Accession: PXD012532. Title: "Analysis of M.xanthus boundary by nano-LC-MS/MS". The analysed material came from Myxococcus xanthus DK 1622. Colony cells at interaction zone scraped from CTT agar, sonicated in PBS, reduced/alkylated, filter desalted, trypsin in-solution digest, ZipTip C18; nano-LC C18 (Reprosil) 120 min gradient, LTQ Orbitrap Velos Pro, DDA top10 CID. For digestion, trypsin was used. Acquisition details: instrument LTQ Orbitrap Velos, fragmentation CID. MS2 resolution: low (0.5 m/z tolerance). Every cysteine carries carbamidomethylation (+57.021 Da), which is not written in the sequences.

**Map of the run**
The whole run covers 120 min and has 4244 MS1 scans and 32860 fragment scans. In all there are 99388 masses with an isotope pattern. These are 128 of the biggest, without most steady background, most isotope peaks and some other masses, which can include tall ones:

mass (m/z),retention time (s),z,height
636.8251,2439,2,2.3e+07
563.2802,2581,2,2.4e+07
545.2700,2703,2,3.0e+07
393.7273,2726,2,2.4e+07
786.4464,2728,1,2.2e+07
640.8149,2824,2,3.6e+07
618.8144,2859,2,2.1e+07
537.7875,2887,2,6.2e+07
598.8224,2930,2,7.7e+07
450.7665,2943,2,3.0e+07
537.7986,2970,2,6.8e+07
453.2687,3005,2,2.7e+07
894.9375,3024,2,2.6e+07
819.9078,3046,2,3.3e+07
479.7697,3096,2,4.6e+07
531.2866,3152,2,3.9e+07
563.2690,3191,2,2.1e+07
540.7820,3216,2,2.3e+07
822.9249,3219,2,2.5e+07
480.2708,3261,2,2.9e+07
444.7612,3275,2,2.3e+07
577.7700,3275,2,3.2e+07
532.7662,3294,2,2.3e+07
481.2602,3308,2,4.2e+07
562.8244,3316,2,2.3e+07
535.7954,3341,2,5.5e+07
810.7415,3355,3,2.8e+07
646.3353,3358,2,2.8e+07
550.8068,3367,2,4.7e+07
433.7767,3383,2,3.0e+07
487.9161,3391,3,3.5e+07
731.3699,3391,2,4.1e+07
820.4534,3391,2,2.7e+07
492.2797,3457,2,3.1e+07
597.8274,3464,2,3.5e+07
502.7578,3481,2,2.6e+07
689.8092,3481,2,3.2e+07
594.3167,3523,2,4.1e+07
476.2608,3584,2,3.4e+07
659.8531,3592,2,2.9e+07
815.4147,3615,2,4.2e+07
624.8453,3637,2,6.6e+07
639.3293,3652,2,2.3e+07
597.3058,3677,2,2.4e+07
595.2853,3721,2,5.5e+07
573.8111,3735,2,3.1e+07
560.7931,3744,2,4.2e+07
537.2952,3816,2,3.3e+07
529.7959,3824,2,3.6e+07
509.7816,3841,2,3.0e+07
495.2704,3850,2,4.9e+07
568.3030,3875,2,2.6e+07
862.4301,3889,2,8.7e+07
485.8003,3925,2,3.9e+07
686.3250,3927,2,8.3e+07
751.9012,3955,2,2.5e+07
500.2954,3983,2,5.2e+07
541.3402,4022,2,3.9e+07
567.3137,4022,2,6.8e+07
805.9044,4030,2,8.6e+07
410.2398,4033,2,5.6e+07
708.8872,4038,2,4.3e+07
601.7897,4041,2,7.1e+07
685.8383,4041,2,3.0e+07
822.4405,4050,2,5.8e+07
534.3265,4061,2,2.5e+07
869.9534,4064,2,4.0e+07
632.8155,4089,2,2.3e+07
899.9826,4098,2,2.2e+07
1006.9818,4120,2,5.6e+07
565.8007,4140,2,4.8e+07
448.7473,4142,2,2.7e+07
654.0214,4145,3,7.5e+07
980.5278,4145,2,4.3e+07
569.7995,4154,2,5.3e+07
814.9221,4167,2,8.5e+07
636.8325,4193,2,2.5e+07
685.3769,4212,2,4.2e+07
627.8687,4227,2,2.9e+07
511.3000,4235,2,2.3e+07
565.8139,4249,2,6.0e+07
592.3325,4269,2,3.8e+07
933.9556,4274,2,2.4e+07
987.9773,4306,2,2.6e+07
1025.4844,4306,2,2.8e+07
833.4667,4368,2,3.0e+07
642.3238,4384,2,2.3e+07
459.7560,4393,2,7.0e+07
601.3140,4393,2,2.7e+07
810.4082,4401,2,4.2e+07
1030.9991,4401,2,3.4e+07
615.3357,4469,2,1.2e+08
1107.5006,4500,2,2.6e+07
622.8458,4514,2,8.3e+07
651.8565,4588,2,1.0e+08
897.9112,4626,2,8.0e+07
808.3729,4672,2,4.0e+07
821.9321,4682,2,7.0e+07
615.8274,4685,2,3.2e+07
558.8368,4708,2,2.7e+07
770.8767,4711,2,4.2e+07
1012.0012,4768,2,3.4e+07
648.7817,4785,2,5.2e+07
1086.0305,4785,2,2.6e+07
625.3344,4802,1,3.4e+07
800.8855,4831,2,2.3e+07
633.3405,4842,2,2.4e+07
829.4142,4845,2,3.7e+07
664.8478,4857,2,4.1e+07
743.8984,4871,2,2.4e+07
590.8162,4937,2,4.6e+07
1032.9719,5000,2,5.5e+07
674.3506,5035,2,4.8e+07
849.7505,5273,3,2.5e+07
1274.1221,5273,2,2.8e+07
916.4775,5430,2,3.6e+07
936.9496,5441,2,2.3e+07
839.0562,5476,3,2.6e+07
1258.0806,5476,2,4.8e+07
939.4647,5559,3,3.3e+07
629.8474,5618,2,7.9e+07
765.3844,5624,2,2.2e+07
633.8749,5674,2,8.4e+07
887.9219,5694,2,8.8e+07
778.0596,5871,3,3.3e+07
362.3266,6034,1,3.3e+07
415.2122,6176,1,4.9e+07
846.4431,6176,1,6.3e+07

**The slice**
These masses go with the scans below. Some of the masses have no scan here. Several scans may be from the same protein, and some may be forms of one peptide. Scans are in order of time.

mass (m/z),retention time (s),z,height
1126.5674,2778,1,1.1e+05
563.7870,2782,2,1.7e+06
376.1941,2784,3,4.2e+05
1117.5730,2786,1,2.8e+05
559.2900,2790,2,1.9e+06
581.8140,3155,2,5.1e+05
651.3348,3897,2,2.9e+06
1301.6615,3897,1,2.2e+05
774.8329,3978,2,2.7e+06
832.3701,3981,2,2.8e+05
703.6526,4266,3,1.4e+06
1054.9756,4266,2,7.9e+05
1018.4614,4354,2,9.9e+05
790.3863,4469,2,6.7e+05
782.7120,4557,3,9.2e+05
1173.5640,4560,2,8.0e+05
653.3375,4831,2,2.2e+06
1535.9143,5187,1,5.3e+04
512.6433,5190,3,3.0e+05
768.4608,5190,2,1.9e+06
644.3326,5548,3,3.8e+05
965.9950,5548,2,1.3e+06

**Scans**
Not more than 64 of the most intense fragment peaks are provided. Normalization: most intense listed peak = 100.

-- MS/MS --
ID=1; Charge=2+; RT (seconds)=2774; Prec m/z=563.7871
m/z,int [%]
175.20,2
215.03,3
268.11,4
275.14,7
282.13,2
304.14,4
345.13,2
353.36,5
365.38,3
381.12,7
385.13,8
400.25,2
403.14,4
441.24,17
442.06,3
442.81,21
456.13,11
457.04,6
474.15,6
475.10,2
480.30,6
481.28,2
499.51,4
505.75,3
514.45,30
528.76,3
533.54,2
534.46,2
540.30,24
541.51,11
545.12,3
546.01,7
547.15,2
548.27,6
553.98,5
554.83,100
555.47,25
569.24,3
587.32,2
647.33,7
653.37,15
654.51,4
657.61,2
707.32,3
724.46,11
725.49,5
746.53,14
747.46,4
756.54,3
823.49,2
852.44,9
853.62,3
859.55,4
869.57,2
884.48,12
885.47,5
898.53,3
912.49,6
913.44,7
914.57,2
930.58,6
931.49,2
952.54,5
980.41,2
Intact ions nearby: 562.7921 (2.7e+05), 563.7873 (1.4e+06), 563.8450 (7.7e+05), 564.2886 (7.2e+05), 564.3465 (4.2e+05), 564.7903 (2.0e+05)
First choice: EICAIVHER [0.99]
Ions assigned:
mz,ion
175.20,y_1
304.14,y_2
441.24,y_3
540.30,y_4
653.37,y_5
724.46,y_6
884.48,y_7
442.81,y_7(2+)
403.14,b_3
474.15,b_4
587.32,b_5
823.49,b_7
952.54,b_8
385.13,b_3-H2O
456.13,b_4-H2O
569.24,b_5-H2O
554.83,prec-H2O(2+)
442.06,y_3 iso1
475.10,b_4 iso1
654.51,y_5 iso1
725.49,y_6 iso1
885.47,y_7 iso1

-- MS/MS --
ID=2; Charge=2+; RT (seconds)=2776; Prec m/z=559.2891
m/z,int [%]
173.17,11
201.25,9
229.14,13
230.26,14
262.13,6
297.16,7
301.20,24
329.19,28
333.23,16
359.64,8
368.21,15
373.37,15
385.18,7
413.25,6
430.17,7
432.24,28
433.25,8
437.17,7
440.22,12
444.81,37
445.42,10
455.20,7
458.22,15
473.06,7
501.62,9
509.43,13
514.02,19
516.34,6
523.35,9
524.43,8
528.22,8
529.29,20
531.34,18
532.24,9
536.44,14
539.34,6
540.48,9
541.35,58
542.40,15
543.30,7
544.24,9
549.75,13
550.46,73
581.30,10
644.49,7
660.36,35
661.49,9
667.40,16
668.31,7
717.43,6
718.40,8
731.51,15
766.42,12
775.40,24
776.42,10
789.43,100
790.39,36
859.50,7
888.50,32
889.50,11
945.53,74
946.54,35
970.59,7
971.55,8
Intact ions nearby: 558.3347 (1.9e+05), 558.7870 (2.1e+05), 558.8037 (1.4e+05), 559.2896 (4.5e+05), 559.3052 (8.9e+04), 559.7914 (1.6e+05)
First choice: TAGVEVEDVAK [0.99]
Ions assigned:
mz,ion
432.24,y_4
660.36,y_6
789.43,y_7
888.50,y_8
444.81,y_8(2+)
945.53,y_9
173.17,b_2
230.26,b_3
329.19,b_4
458.22,b_5
971.55,b_10
544.24,y_5-NH3
440.22,b_5-H2O
539.34,b_6-H2O
301.20,a_4
430.17,a_5
529.29,a_6
550.46,prec-H2O(2+)
433.25,y_4 iso1
661.49,y_6 iso1
790.39,y_7 iso1
889.50,y_8 iso1
946.54,y_9 iso1

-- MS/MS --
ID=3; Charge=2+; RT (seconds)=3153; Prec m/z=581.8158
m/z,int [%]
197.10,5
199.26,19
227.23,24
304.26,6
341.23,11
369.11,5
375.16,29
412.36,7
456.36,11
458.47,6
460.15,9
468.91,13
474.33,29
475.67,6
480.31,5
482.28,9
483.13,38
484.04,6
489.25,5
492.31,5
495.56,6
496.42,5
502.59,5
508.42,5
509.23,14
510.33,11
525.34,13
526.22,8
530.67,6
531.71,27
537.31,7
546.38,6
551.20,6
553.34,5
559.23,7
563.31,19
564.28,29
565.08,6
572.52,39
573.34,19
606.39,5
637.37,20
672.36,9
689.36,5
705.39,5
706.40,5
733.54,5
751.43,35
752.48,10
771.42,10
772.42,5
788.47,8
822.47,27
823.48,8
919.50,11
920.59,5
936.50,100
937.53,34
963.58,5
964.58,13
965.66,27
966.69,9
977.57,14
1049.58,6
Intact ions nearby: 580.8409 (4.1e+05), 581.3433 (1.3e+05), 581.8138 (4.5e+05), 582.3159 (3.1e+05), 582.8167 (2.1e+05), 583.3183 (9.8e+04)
First choice: ILNANYVAER [0.99]
Ions assigned:
mz,ion
304.26,y_2
375.16,y_3
474.33,y_4
637.37,y_5
751.43,y_6
822.47,y_7
936.50,y_8
468.91,y_8(2+)
1049.58,y_9
525.34,y_9(2+)
227.23,b_2
341.23,b_3
412.36,b_4
689.36,b_6
788.47,b_7
456.36,y_4-H2O
733.54,y_6-H2O
919.50,y_8-NH3
508.42,b_5-H2O
509.23,b_5-NH3
672.36,b_6-NH3
771.42,b_7-NH3
199.26,a_2
572.52,prec-H2O(2+)
752.48,y_6 iso1
772.42,b_7-NH3 iso1
823.48,y_7 iso1
920.59,y_8-NH3 iso1
937.53,y_8 iso1

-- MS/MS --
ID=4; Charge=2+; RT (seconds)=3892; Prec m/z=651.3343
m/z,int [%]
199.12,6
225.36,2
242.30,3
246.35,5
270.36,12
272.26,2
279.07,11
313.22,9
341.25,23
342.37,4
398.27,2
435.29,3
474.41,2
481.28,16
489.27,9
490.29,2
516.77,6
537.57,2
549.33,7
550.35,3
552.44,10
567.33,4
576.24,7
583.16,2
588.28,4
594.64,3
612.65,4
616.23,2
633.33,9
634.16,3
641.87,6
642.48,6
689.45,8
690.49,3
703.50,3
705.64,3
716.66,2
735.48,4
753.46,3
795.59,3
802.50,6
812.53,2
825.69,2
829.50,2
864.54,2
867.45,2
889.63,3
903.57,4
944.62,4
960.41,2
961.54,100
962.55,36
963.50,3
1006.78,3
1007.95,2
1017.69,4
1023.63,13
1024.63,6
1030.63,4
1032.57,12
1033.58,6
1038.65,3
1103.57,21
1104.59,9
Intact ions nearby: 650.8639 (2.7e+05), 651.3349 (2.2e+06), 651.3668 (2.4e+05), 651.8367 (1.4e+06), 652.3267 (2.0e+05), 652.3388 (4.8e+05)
First choice: VVAAPEWNRPY [0.99]
Ions assigned:
mz,ion
279.07,y_2
435.29,y_3
864.54,y_6
961.54,y_7
481.28,y_7(2+)
1032.57,y_8
516.77,y_8(2+)
1103.57,y_9
552.44,y_9(2+)
199.12,b_2
270.36,b_3
341.25,b_4
567.33,b_6
753.46,b_7
867.45,b_8
1023.63,b_9
242.30,a_3
313.22,a_4
642.48,prec-H2O(2+)
962.55,y_7 iso1
1024.63,b_9 iso1
1033.58,y_8 iso1
1104.59,y_9 iso1

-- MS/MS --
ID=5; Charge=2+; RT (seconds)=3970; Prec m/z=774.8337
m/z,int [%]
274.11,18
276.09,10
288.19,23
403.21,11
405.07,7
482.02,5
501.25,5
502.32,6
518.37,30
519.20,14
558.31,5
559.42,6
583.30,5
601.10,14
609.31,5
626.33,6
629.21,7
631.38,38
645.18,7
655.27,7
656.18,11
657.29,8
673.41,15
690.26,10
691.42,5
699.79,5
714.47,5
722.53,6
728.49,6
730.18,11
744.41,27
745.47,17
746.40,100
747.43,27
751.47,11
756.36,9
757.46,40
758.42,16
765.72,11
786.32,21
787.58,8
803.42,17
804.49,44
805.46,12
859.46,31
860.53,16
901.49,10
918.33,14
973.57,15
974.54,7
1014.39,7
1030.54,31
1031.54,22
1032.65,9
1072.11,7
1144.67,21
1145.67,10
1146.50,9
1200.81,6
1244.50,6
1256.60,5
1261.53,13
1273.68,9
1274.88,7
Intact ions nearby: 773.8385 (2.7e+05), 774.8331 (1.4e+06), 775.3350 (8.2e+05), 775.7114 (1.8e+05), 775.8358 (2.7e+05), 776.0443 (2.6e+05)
First choice: CDENGNIDLDDLR [0.99]
Ions assigned:
mz,ion
288.19,y_2
403.21,y_3
518.37,y_4
631.38,y_5
746.40,y_6
859.46,y_7
973.57,y_8
1030.54,y_9
1144.67,y_10
1273.68,y_11
276.09,b_2
405.07,b_3
519.20,b_4
690.26,b_6
803.42,b_7
918.33,b_8
1146.50,b_10
1261.53,b_11
728.49,y_6-H2O
1256.60,y_11-NH3
558.31,b_5-H2O
786.32,b_7-NH3
1014.39,b_9-NH3
1244.50,b_11-NH3
765.72,prec-H2O(2+)
691.42,b_6 iso1
747.43,y_6 iso1
860.53,y_7 iso1
974.54,y_8 iso1
1145.67,y_10 iso1
1274.88,y_11 iso1

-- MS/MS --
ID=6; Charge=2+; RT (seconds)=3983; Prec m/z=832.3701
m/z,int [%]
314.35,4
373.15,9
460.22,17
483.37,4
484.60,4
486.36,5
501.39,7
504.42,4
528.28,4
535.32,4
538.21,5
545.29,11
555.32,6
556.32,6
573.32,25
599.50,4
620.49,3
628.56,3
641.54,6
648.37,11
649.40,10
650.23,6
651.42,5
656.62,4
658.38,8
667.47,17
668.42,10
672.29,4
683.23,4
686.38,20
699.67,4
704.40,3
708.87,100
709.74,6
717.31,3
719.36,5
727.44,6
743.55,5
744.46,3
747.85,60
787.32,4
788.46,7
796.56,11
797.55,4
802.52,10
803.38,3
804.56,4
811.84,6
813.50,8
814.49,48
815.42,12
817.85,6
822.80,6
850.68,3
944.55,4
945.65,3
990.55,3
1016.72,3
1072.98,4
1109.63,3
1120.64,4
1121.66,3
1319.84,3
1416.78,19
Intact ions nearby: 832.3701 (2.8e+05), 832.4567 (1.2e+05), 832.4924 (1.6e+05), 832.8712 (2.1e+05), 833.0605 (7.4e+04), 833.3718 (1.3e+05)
First choice: not identified

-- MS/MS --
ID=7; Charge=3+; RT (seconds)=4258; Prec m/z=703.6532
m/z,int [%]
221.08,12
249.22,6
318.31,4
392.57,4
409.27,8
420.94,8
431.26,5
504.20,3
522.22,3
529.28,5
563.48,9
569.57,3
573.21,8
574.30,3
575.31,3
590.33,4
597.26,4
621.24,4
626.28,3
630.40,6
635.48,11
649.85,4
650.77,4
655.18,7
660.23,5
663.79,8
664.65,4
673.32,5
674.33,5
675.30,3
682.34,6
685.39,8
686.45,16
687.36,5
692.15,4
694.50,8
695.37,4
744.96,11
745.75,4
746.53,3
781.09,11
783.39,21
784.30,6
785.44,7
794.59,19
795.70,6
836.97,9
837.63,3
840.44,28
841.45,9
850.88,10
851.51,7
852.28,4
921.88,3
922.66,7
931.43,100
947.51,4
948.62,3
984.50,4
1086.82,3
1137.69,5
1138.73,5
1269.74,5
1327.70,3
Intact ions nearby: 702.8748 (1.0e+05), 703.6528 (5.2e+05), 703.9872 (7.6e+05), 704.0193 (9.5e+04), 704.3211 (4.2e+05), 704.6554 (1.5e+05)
First choice: TFCIPHGGGGPGMGPICVASH [0.99]
Ions assigned:
mz,ion
573.21,y_5
686.45,y_6
783.39,y_7
840.44,y_8
420.94,y_8(2+)
563.48,y_11(2+)
794.59,y_17(2+)
850.88,y_18(2+)
249.22,b_2
409.27,b_3
522.22,b_4
984.50,b_10
1138.73,b_12
1269.74,b_13
635.48,b_13(2+)
504.20,b_4-H2O
221.08,a_2
574.30,y_5 iso1
687.36,y_6 iso1
784.30,y_7 iso1
841.45,y_8 iso1

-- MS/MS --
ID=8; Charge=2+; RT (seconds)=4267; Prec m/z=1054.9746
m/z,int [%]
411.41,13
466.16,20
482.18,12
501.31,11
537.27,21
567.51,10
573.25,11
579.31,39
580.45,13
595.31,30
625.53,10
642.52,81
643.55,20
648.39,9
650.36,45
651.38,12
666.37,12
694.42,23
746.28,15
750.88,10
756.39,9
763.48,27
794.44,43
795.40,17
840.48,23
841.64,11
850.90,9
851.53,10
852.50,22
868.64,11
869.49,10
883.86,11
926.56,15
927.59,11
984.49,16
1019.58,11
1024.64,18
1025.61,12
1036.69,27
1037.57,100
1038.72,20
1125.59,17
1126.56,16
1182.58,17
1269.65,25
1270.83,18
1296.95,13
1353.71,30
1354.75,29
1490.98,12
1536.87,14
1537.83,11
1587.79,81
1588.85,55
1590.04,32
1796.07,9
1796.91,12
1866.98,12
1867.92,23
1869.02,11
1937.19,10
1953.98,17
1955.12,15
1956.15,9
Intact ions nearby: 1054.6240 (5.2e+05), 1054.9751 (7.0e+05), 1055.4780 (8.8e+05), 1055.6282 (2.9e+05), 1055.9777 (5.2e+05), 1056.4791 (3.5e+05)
Same neutral mass as scan 7, at another charge and at about the same time. The peaks in common include that scan's b_10, b_13, y_5, y_8, y_17(2+) and y_18(2+).
First choice: TFCIPHGGGGPGMGPICVASH [0.99]
Ions assigned:
mz,ion
573.25,y_5
840.48,y_8
1125.59,y_11
1182.58,y_12
1353.71,y_15
1587.79,y_17
794.44,y_17(2+)
850.90,y_18(2+)
756.39,b_6
984.49,b_10
1269.65,b_13
1536.87,b_16
1866.98,b_19
1953.98,b_20
852.50,b_8-H2O
841.64,y_8 iso1
1270.83,b_13 iso1
1354.75,y_15 iso1
1537.83,b_16 iso1
1588.85,y_17 iso1
1955.12,b_20 iso1

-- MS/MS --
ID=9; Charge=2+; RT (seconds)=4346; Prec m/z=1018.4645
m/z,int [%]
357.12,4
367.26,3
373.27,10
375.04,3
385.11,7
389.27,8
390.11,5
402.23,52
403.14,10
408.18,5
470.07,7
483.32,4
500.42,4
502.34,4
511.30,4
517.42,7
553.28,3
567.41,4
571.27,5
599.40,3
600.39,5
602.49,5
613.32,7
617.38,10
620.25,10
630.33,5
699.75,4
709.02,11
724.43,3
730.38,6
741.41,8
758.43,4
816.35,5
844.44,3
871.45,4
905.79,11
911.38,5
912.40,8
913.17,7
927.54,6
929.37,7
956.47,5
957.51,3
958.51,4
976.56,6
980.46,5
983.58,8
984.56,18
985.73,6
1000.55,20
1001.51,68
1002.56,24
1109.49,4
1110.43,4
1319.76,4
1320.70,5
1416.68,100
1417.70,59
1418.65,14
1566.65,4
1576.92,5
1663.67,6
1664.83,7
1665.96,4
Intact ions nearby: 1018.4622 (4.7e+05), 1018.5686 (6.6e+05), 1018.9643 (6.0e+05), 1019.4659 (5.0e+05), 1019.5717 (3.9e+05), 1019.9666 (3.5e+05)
First choice: LVCSCPPIEDYMTPEPK [0.99]
Ions assigned:
mz,ion
571.27,y_5
980.46,y_8
1109.49,y_9
1319.76,y_11
1416.68,y_12
709.02,y_12(2+)
912.40,y_15(2+)
620.25,b_5
927.54,b_8
1566.65,b_13
553.28,y_5-H2O
373.27,y_3 or b_3
1417.70,y_12 iso1

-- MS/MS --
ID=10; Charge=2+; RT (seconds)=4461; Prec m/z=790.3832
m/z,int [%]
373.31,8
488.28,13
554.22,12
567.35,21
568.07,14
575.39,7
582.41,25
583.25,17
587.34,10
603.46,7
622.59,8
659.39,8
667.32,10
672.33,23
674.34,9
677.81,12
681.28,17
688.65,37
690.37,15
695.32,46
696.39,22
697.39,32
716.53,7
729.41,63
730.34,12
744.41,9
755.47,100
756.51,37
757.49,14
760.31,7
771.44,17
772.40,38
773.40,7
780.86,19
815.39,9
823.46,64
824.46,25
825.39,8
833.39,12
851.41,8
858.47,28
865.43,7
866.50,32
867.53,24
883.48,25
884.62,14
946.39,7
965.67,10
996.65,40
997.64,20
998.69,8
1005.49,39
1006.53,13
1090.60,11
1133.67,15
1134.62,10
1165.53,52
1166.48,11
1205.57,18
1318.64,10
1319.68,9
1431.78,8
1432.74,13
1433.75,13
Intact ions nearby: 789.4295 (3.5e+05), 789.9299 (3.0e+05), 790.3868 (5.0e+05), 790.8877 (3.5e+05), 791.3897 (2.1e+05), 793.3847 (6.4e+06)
First choice: LSTLCFEGPDEALK [0.99]
Ions assigned:
mz,ion
672.33,y_6
729.41,y_7
858.47,y_8
1005.49,y_9
1165.53,y_10
690.37,y_12(2+)
851.41,b_7
1433.75,b_13
833.39,b_7-H2O
730.34,y_7 iso1
1006.53,y_9 iso1
1166.48,y_10 iso1

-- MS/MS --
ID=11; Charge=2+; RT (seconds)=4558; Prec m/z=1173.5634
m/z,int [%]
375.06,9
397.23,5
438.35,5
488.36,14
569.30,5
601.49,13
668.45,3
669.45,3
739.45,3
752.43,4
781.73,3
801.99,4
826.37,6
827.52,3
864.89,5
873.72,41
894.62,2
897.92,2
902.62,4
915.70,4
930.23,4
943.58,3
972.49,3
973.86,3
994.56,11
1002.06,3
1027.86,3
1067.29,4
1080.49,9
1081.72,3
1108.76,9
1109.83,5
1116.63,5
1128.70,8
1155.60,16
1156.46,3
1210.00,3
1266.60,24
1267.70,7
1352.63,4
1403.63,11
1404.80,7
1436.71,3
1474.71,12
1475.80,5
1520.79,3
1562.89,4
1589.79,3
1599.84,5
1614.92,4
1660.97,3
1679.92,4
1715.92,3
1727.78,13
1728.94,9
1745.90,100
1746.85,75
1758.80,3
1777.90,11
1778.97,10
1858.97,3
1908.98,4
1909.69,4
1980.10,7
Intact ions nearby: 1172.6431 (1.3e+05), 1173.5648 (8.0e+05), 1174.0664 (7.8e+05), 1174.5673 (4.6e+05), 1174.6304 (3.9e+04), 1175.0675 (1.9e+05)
First choice: DVCLIPSSAHGTNPASAVMAGYK [0.99]
Ions assigned:
mz,ion
438.35,y_4
569.30,y_5
668.45,y_6
739.45,y_7
826.37,y_8
994.56,y_10
1108.76,y_11
1266.60,y_13
1403.63,y_14
1474.71,y_15
1745.90,y_18
873.72,y_18(2+)
1858.97,y_19
930.23,y_19(2+)
375.06,b_3
488.36,b_4
601.49,b_5
943.58,b_9
1080.49,b_10
1352.63,b_13
1520.79,b_15
1777.90,b_18
1908.98,b_19
1980.10,b_20
1727.78,y_18-H2O
1589.79,b_16-H2O
1660.97,b_17-H2O
827.52,y_8 iso1
1109.83,y_11 iso1
1267.70,y_13 iso1
1404.80,y_14 iso1
1475.80,y_15 iso1
1728.94,y_18-H2O iso1
1746.85,y_18 iso1
1778.97,b_18 iso1

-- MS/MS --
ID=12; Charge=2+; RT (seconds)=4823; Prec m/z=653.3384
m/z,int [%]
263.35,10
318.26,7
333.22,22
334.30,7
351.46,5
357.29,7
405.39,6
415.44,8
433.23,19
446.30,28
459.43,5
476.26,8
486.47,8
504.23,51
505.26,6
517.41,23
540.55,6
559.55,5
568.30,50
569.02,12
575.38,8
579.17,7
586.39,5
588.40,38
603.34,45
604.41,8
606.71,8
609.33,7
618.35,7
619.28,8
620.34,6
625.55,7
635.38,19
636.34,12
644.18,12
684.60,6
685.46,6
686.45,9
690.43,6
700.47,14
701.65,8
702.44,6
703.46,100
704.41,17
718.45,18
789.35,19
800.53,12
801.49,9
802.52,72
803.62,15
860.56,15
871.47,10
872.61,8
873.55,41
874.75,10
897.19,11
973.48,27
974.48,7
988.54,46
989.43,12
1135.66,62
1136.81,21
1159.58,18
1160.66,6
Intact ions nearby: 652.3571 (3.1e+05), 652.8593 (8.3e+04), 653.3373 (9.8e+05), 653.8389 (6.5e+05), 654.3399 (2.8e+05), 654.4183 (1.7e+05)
First choice: AVFDAVDAALGEK [0.99]
Ions assigned:
mz,ion
333.22,y_3
446.30,y_4
517.41,y_5
588.40,y_6
703.46,y_7
802.52,y_8
873.55,y_9
988.54,y_10
1135.66,y_11
568.30,y_11(2+)
318.26,b_3
433.23,b_4
504.23,b_5
603.34,b_6
718.45,b_7
789.35,b_8
860.56,b_9
973.48,b_10
1159.58,b_12
686.45,y_7-NH3
700.47,b_7-H2O
405.39,a_4
476.26,a_5
575.38,a_6
690.43,a_7
644.18,prec-H2O(2+)
505.26,b_5 iso1
604.41,b_6 iso1
701.65,b_7-H2O iso1
704.41,y_7 iso1
803.62,y_8 iso1
874.75,y_9 iso1
974.48,b_10 iso1
989.43,y_10 iso1
1136.81,y_11 iso1
1160.66,b_12 iso1

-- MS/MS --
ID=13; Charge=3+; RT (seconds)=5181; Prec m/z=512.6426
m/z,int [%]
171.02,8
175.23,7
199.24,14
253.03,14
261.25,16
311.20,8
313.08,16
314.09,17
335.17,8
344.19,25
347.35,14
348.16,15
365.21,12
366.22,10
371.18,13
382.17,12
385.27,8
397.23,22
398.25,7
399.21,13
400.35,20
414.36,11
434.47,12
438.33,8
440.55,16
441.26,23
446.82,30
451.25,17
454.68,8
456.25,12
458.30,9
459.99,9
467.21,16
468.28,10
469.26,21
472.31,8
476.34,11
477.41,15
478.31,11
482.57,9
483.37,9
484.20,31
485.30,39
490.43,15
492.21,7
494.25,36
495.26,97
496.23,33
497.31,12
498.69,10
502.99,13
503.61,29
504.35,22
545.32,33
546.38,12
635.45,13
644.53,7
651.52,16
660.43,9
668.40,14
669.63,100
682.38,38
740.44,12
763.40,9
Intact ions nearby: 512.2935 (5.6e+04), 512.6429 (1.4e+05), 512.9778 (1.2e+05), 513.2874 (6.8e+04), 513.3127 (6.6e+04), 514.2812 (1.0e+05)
First choice: VVPLLLEQVSSPVR [0.99]
Ions assigned:
mz,ion
175.23,y_1
371.18,y_3
458.30,y_4
545.32,y_5
644.53,y_6
451.25,y_8(2+)
669.63,y_12(2+)
199.24,b_2
635.45,b_6
446.82,b_8(2+)
504.35,b_5-H2O
546.38,y_5 iso1

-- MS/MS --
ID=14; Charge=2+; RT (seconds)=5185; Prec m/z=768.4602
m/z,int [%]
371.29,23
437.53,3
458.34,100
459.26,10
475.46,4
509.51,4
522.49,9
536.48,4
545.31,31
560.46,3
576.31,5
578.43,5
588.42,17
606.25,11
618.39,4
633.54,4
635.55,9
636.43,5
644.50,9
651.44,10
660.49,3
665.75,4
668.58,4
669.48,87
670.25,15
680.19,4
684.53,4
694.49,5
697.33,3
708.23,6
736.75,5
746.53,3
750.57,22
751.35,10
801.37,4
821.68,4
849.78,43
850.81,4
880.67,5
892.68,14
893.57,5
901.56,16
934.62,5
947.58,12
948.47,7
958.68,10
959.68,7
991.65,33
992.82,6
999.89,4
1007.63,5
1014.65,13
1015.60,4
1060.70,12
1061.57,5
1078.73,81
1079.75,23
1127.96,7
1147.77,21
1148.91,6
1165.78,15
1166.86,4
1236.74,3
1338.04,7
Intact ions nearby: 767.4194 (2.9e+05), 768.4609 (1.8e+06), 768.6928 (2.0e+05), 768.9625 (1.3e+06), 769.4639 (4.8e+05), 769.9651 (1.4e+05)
The same neutral mass as scan 13, at another charge and at about the same time. The peaks in common include scan 13's b_6, y_3, y_4, y_5, y_6 and y_12(2+).
First choice: VVPLLLEQVSSPVR [0.99]
Ions assigned:
mz,ion
371.29,y_3
458.34,y_4
545.31,y_5
644.50,y_6
901.56,y_8
1014.65,y_9
669.48,y_12(2+)
522.49,b_5
635.55,b_6
892.68,b_8
991.65,b_9
1078.73,b_10
1165.78,b_11
746.53,b_7-H2O
1060.70,b_10-H2O
1147.77,b_11-H2O
459.26,y_4 iso1
893.57,b_8 iso1
992.82,b_9 iso1
1015.60,y_9 iso1
1061.57,b_10-H2O iso1
1079.75,b_10 iso1
1148.91,b_11-H2O iso1
1166.86,b_11 iso1

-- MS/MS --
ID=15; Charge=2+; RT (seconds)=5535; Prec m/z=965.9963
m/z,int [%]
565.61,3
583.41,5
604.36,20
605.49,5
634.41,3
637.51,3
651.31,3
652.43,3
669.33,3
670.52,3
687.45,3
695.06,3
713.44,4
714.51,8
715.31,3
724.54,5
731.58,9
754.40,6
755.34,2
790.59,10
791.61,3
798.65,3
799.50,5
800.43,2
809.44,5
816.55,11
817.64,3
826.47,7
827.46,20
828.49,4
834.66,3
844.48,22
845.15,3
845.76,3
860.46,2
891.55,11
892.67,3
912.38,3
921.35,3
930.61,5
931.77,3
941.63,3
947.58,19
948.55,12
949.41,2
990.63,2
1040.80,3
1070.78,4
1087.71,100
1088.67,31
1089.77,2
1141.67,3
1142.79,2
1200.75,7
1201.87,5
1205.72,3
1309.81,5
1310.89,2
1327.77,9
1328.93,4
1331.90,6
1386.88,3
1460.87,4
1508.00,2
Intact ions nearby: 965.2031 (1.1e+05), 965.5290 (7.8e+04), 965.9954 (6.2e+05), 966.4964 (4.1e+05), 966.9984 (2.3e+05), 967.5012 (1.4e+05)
First choice: LNATAEMIPVTWPQFGR [0.99]
Ions assigned:
mz,ion
604.36,y_5
790.59,y_6
891.55,y_7
990.63,y_8
1087.71,y_9
1200.75,y_10
1331.90,y_11
1460.87,y_12
731.58,b_7
844.48,b_8
941.63,b_9
1141.67,b_11
1327.77,b_12
583.41,b_6-NH3
713.44,b_7-H2O
714.51,b_7-NH3
826.47,b_8-H2O
827.46,b_8-NH3
1309.81,b_12-H2O
816.55,a_8
605.49,y_5 iso1
715.31,b_7-NH3 iso1
791.61,y_6 iso1
828.49,b_8-NH3 iso1
892.67,y_7 iso1
1088.67,y_9 iso1
1142.79,b_11 iso1
1201.87,y_10 iso1
1310.89,b_12-H2O iso1
1328.93,b_12 iso1

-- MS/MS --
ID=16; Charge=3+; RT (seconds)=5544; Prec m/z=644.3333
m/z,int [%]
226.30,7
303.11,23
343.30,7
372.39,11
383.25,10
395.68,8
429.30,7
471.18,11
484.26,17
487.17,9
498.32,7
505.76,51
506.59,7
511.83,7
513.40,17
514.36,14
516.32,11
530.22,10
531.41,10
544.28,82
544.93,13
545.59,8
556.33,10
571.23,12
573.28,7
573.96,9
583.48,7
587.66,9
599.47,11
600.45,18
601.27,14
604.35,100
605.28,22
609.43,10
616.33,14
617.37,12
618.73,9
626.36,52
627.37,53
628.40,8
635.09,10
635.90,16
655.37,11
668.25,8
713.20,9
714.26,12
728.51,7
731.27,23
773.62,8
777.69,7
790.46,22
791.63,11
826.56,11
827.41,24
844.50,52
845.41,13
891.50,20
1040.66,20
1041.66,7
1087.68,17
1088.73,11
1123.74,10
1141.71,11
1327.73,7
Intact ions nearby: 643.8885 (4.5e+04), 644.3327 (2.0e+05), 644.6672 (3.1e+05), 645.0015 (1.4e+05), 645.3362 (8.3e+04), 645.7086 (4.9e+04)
The same neutral mass as scan 15, at another charge and at about the same time. The peaks in common include that scan's b_8, b_11, b_12, y_5, y_6, y_7 and y_9.
First choice: LNATAEMIPVTWPQFGR [0.90]
Ions assigned:
mz,ion
604.35,y_5
790.46,y_6
395.68,y_6(2+)
891.50,y_7
1087.68,y_9
544.28,y_9(2+)
600.45,b_6
844.50,b_8
1040.66,b_10
1141.71,b_11
571.23,b_11(2+)
1327.73,b_12
713.20,b_13(2+)
383.25,b_4-NH3
583.48,b_6-NH3
511.83,b_10-H2O(2+)
655.37,b_12-H2O(2+)
471.18,b_5 or b_9(2+)
731.27,y_12(2+) or b_7
605.28,y_5 iso1
791.63,y_6 iso1
845.41,b_8 iso1
1041.66,b_10 iso1
1088.73,y_9 iso1

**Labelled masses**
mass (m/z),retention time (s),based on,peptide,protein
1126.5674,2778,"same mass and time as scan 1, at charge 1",EICAIVHER,gcvP
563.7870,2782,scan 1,EICAIVHER,gcvP
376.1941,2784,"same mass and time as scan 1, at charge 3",EICAIVHER,gcvP
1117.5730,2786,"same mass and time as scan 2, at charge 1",TAGVEVEDVAK,gcvP
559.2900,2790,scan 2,TAGVEVEDVAK,gcvP
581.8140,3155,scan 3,ILNANYVAER,gcvP
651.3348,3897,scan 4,VVAAPEWNRPY,gcvP
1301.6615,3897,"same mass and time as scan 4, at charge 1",VVAAPEWNRPY,gcvP
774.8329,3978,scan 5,CDENGNIDLDDLR,gcvP
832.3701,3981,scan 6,unknown,-
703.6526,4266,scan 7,TFCIPHGGGGPGMGPICVASH,gcvP
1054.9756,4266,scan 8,TFCIPHGGGGPGMGPICVASH,gcvP
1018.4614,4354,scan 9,LVCSCPPIEDYMTPEPK,gcvP
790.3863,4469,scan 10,LSTLCFEGPDEALK,Malonyl CoA-acyl carrier protein transacylase (A0AAE6G2D1)
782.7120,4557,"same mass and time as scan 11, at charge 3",DVCLIPSSAHGTNPASAVMAGYK,gcvP
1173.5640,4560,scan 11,DVCLIPSSAHGTNPASAVMAGYK,gcvP
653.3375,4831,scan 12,AVFDAVDAALGEK,Malonyl CoA-acyl carrier protein transacylase (A0AAE6G2D1)
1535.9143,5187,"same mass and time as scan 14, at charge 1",VVPLLLEQVSSPVR,Malonyl CoA-acyl carrier protein transacylase (A0AAE6G2D1)
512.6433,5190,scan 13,VVPLLLEQVSSPVR,Malonyl CoA-acyl carrier protein transacylase (A0AAE6G2D1)
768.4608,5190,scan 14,VVPLLLEQVSSPVR,Malonyl CoA-acyl carrier protein transacylase (A0AAE6G2D1)
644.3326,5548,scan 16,LNATAEMIPVTWPQFGR,gcvP
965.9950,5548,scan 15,LNATAEMIPVTWPQFGR,gcvP

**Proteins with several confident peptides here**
- Scans 1, 2, 3, 4, 5, 7, 8, 9, 11, 15 and 16: 9 peptides of Glycine dehydrogenase (decarboxylating) (gcvP, Q1D7X2). These scans cover residues 519-535, 599-621, 627-639, 669-677, 712-732, 788-797, 827-837, 908-918 and 951-967 of its 971 residues.
- Scans 10, 12, 13 and 14: 3 peptides of Malonyl CoA-acyl carrier protein transacylase (BHS09_23630, A0AAE6G2D1). These scans cover residues 31-57 and 242-255 of its 313 residues.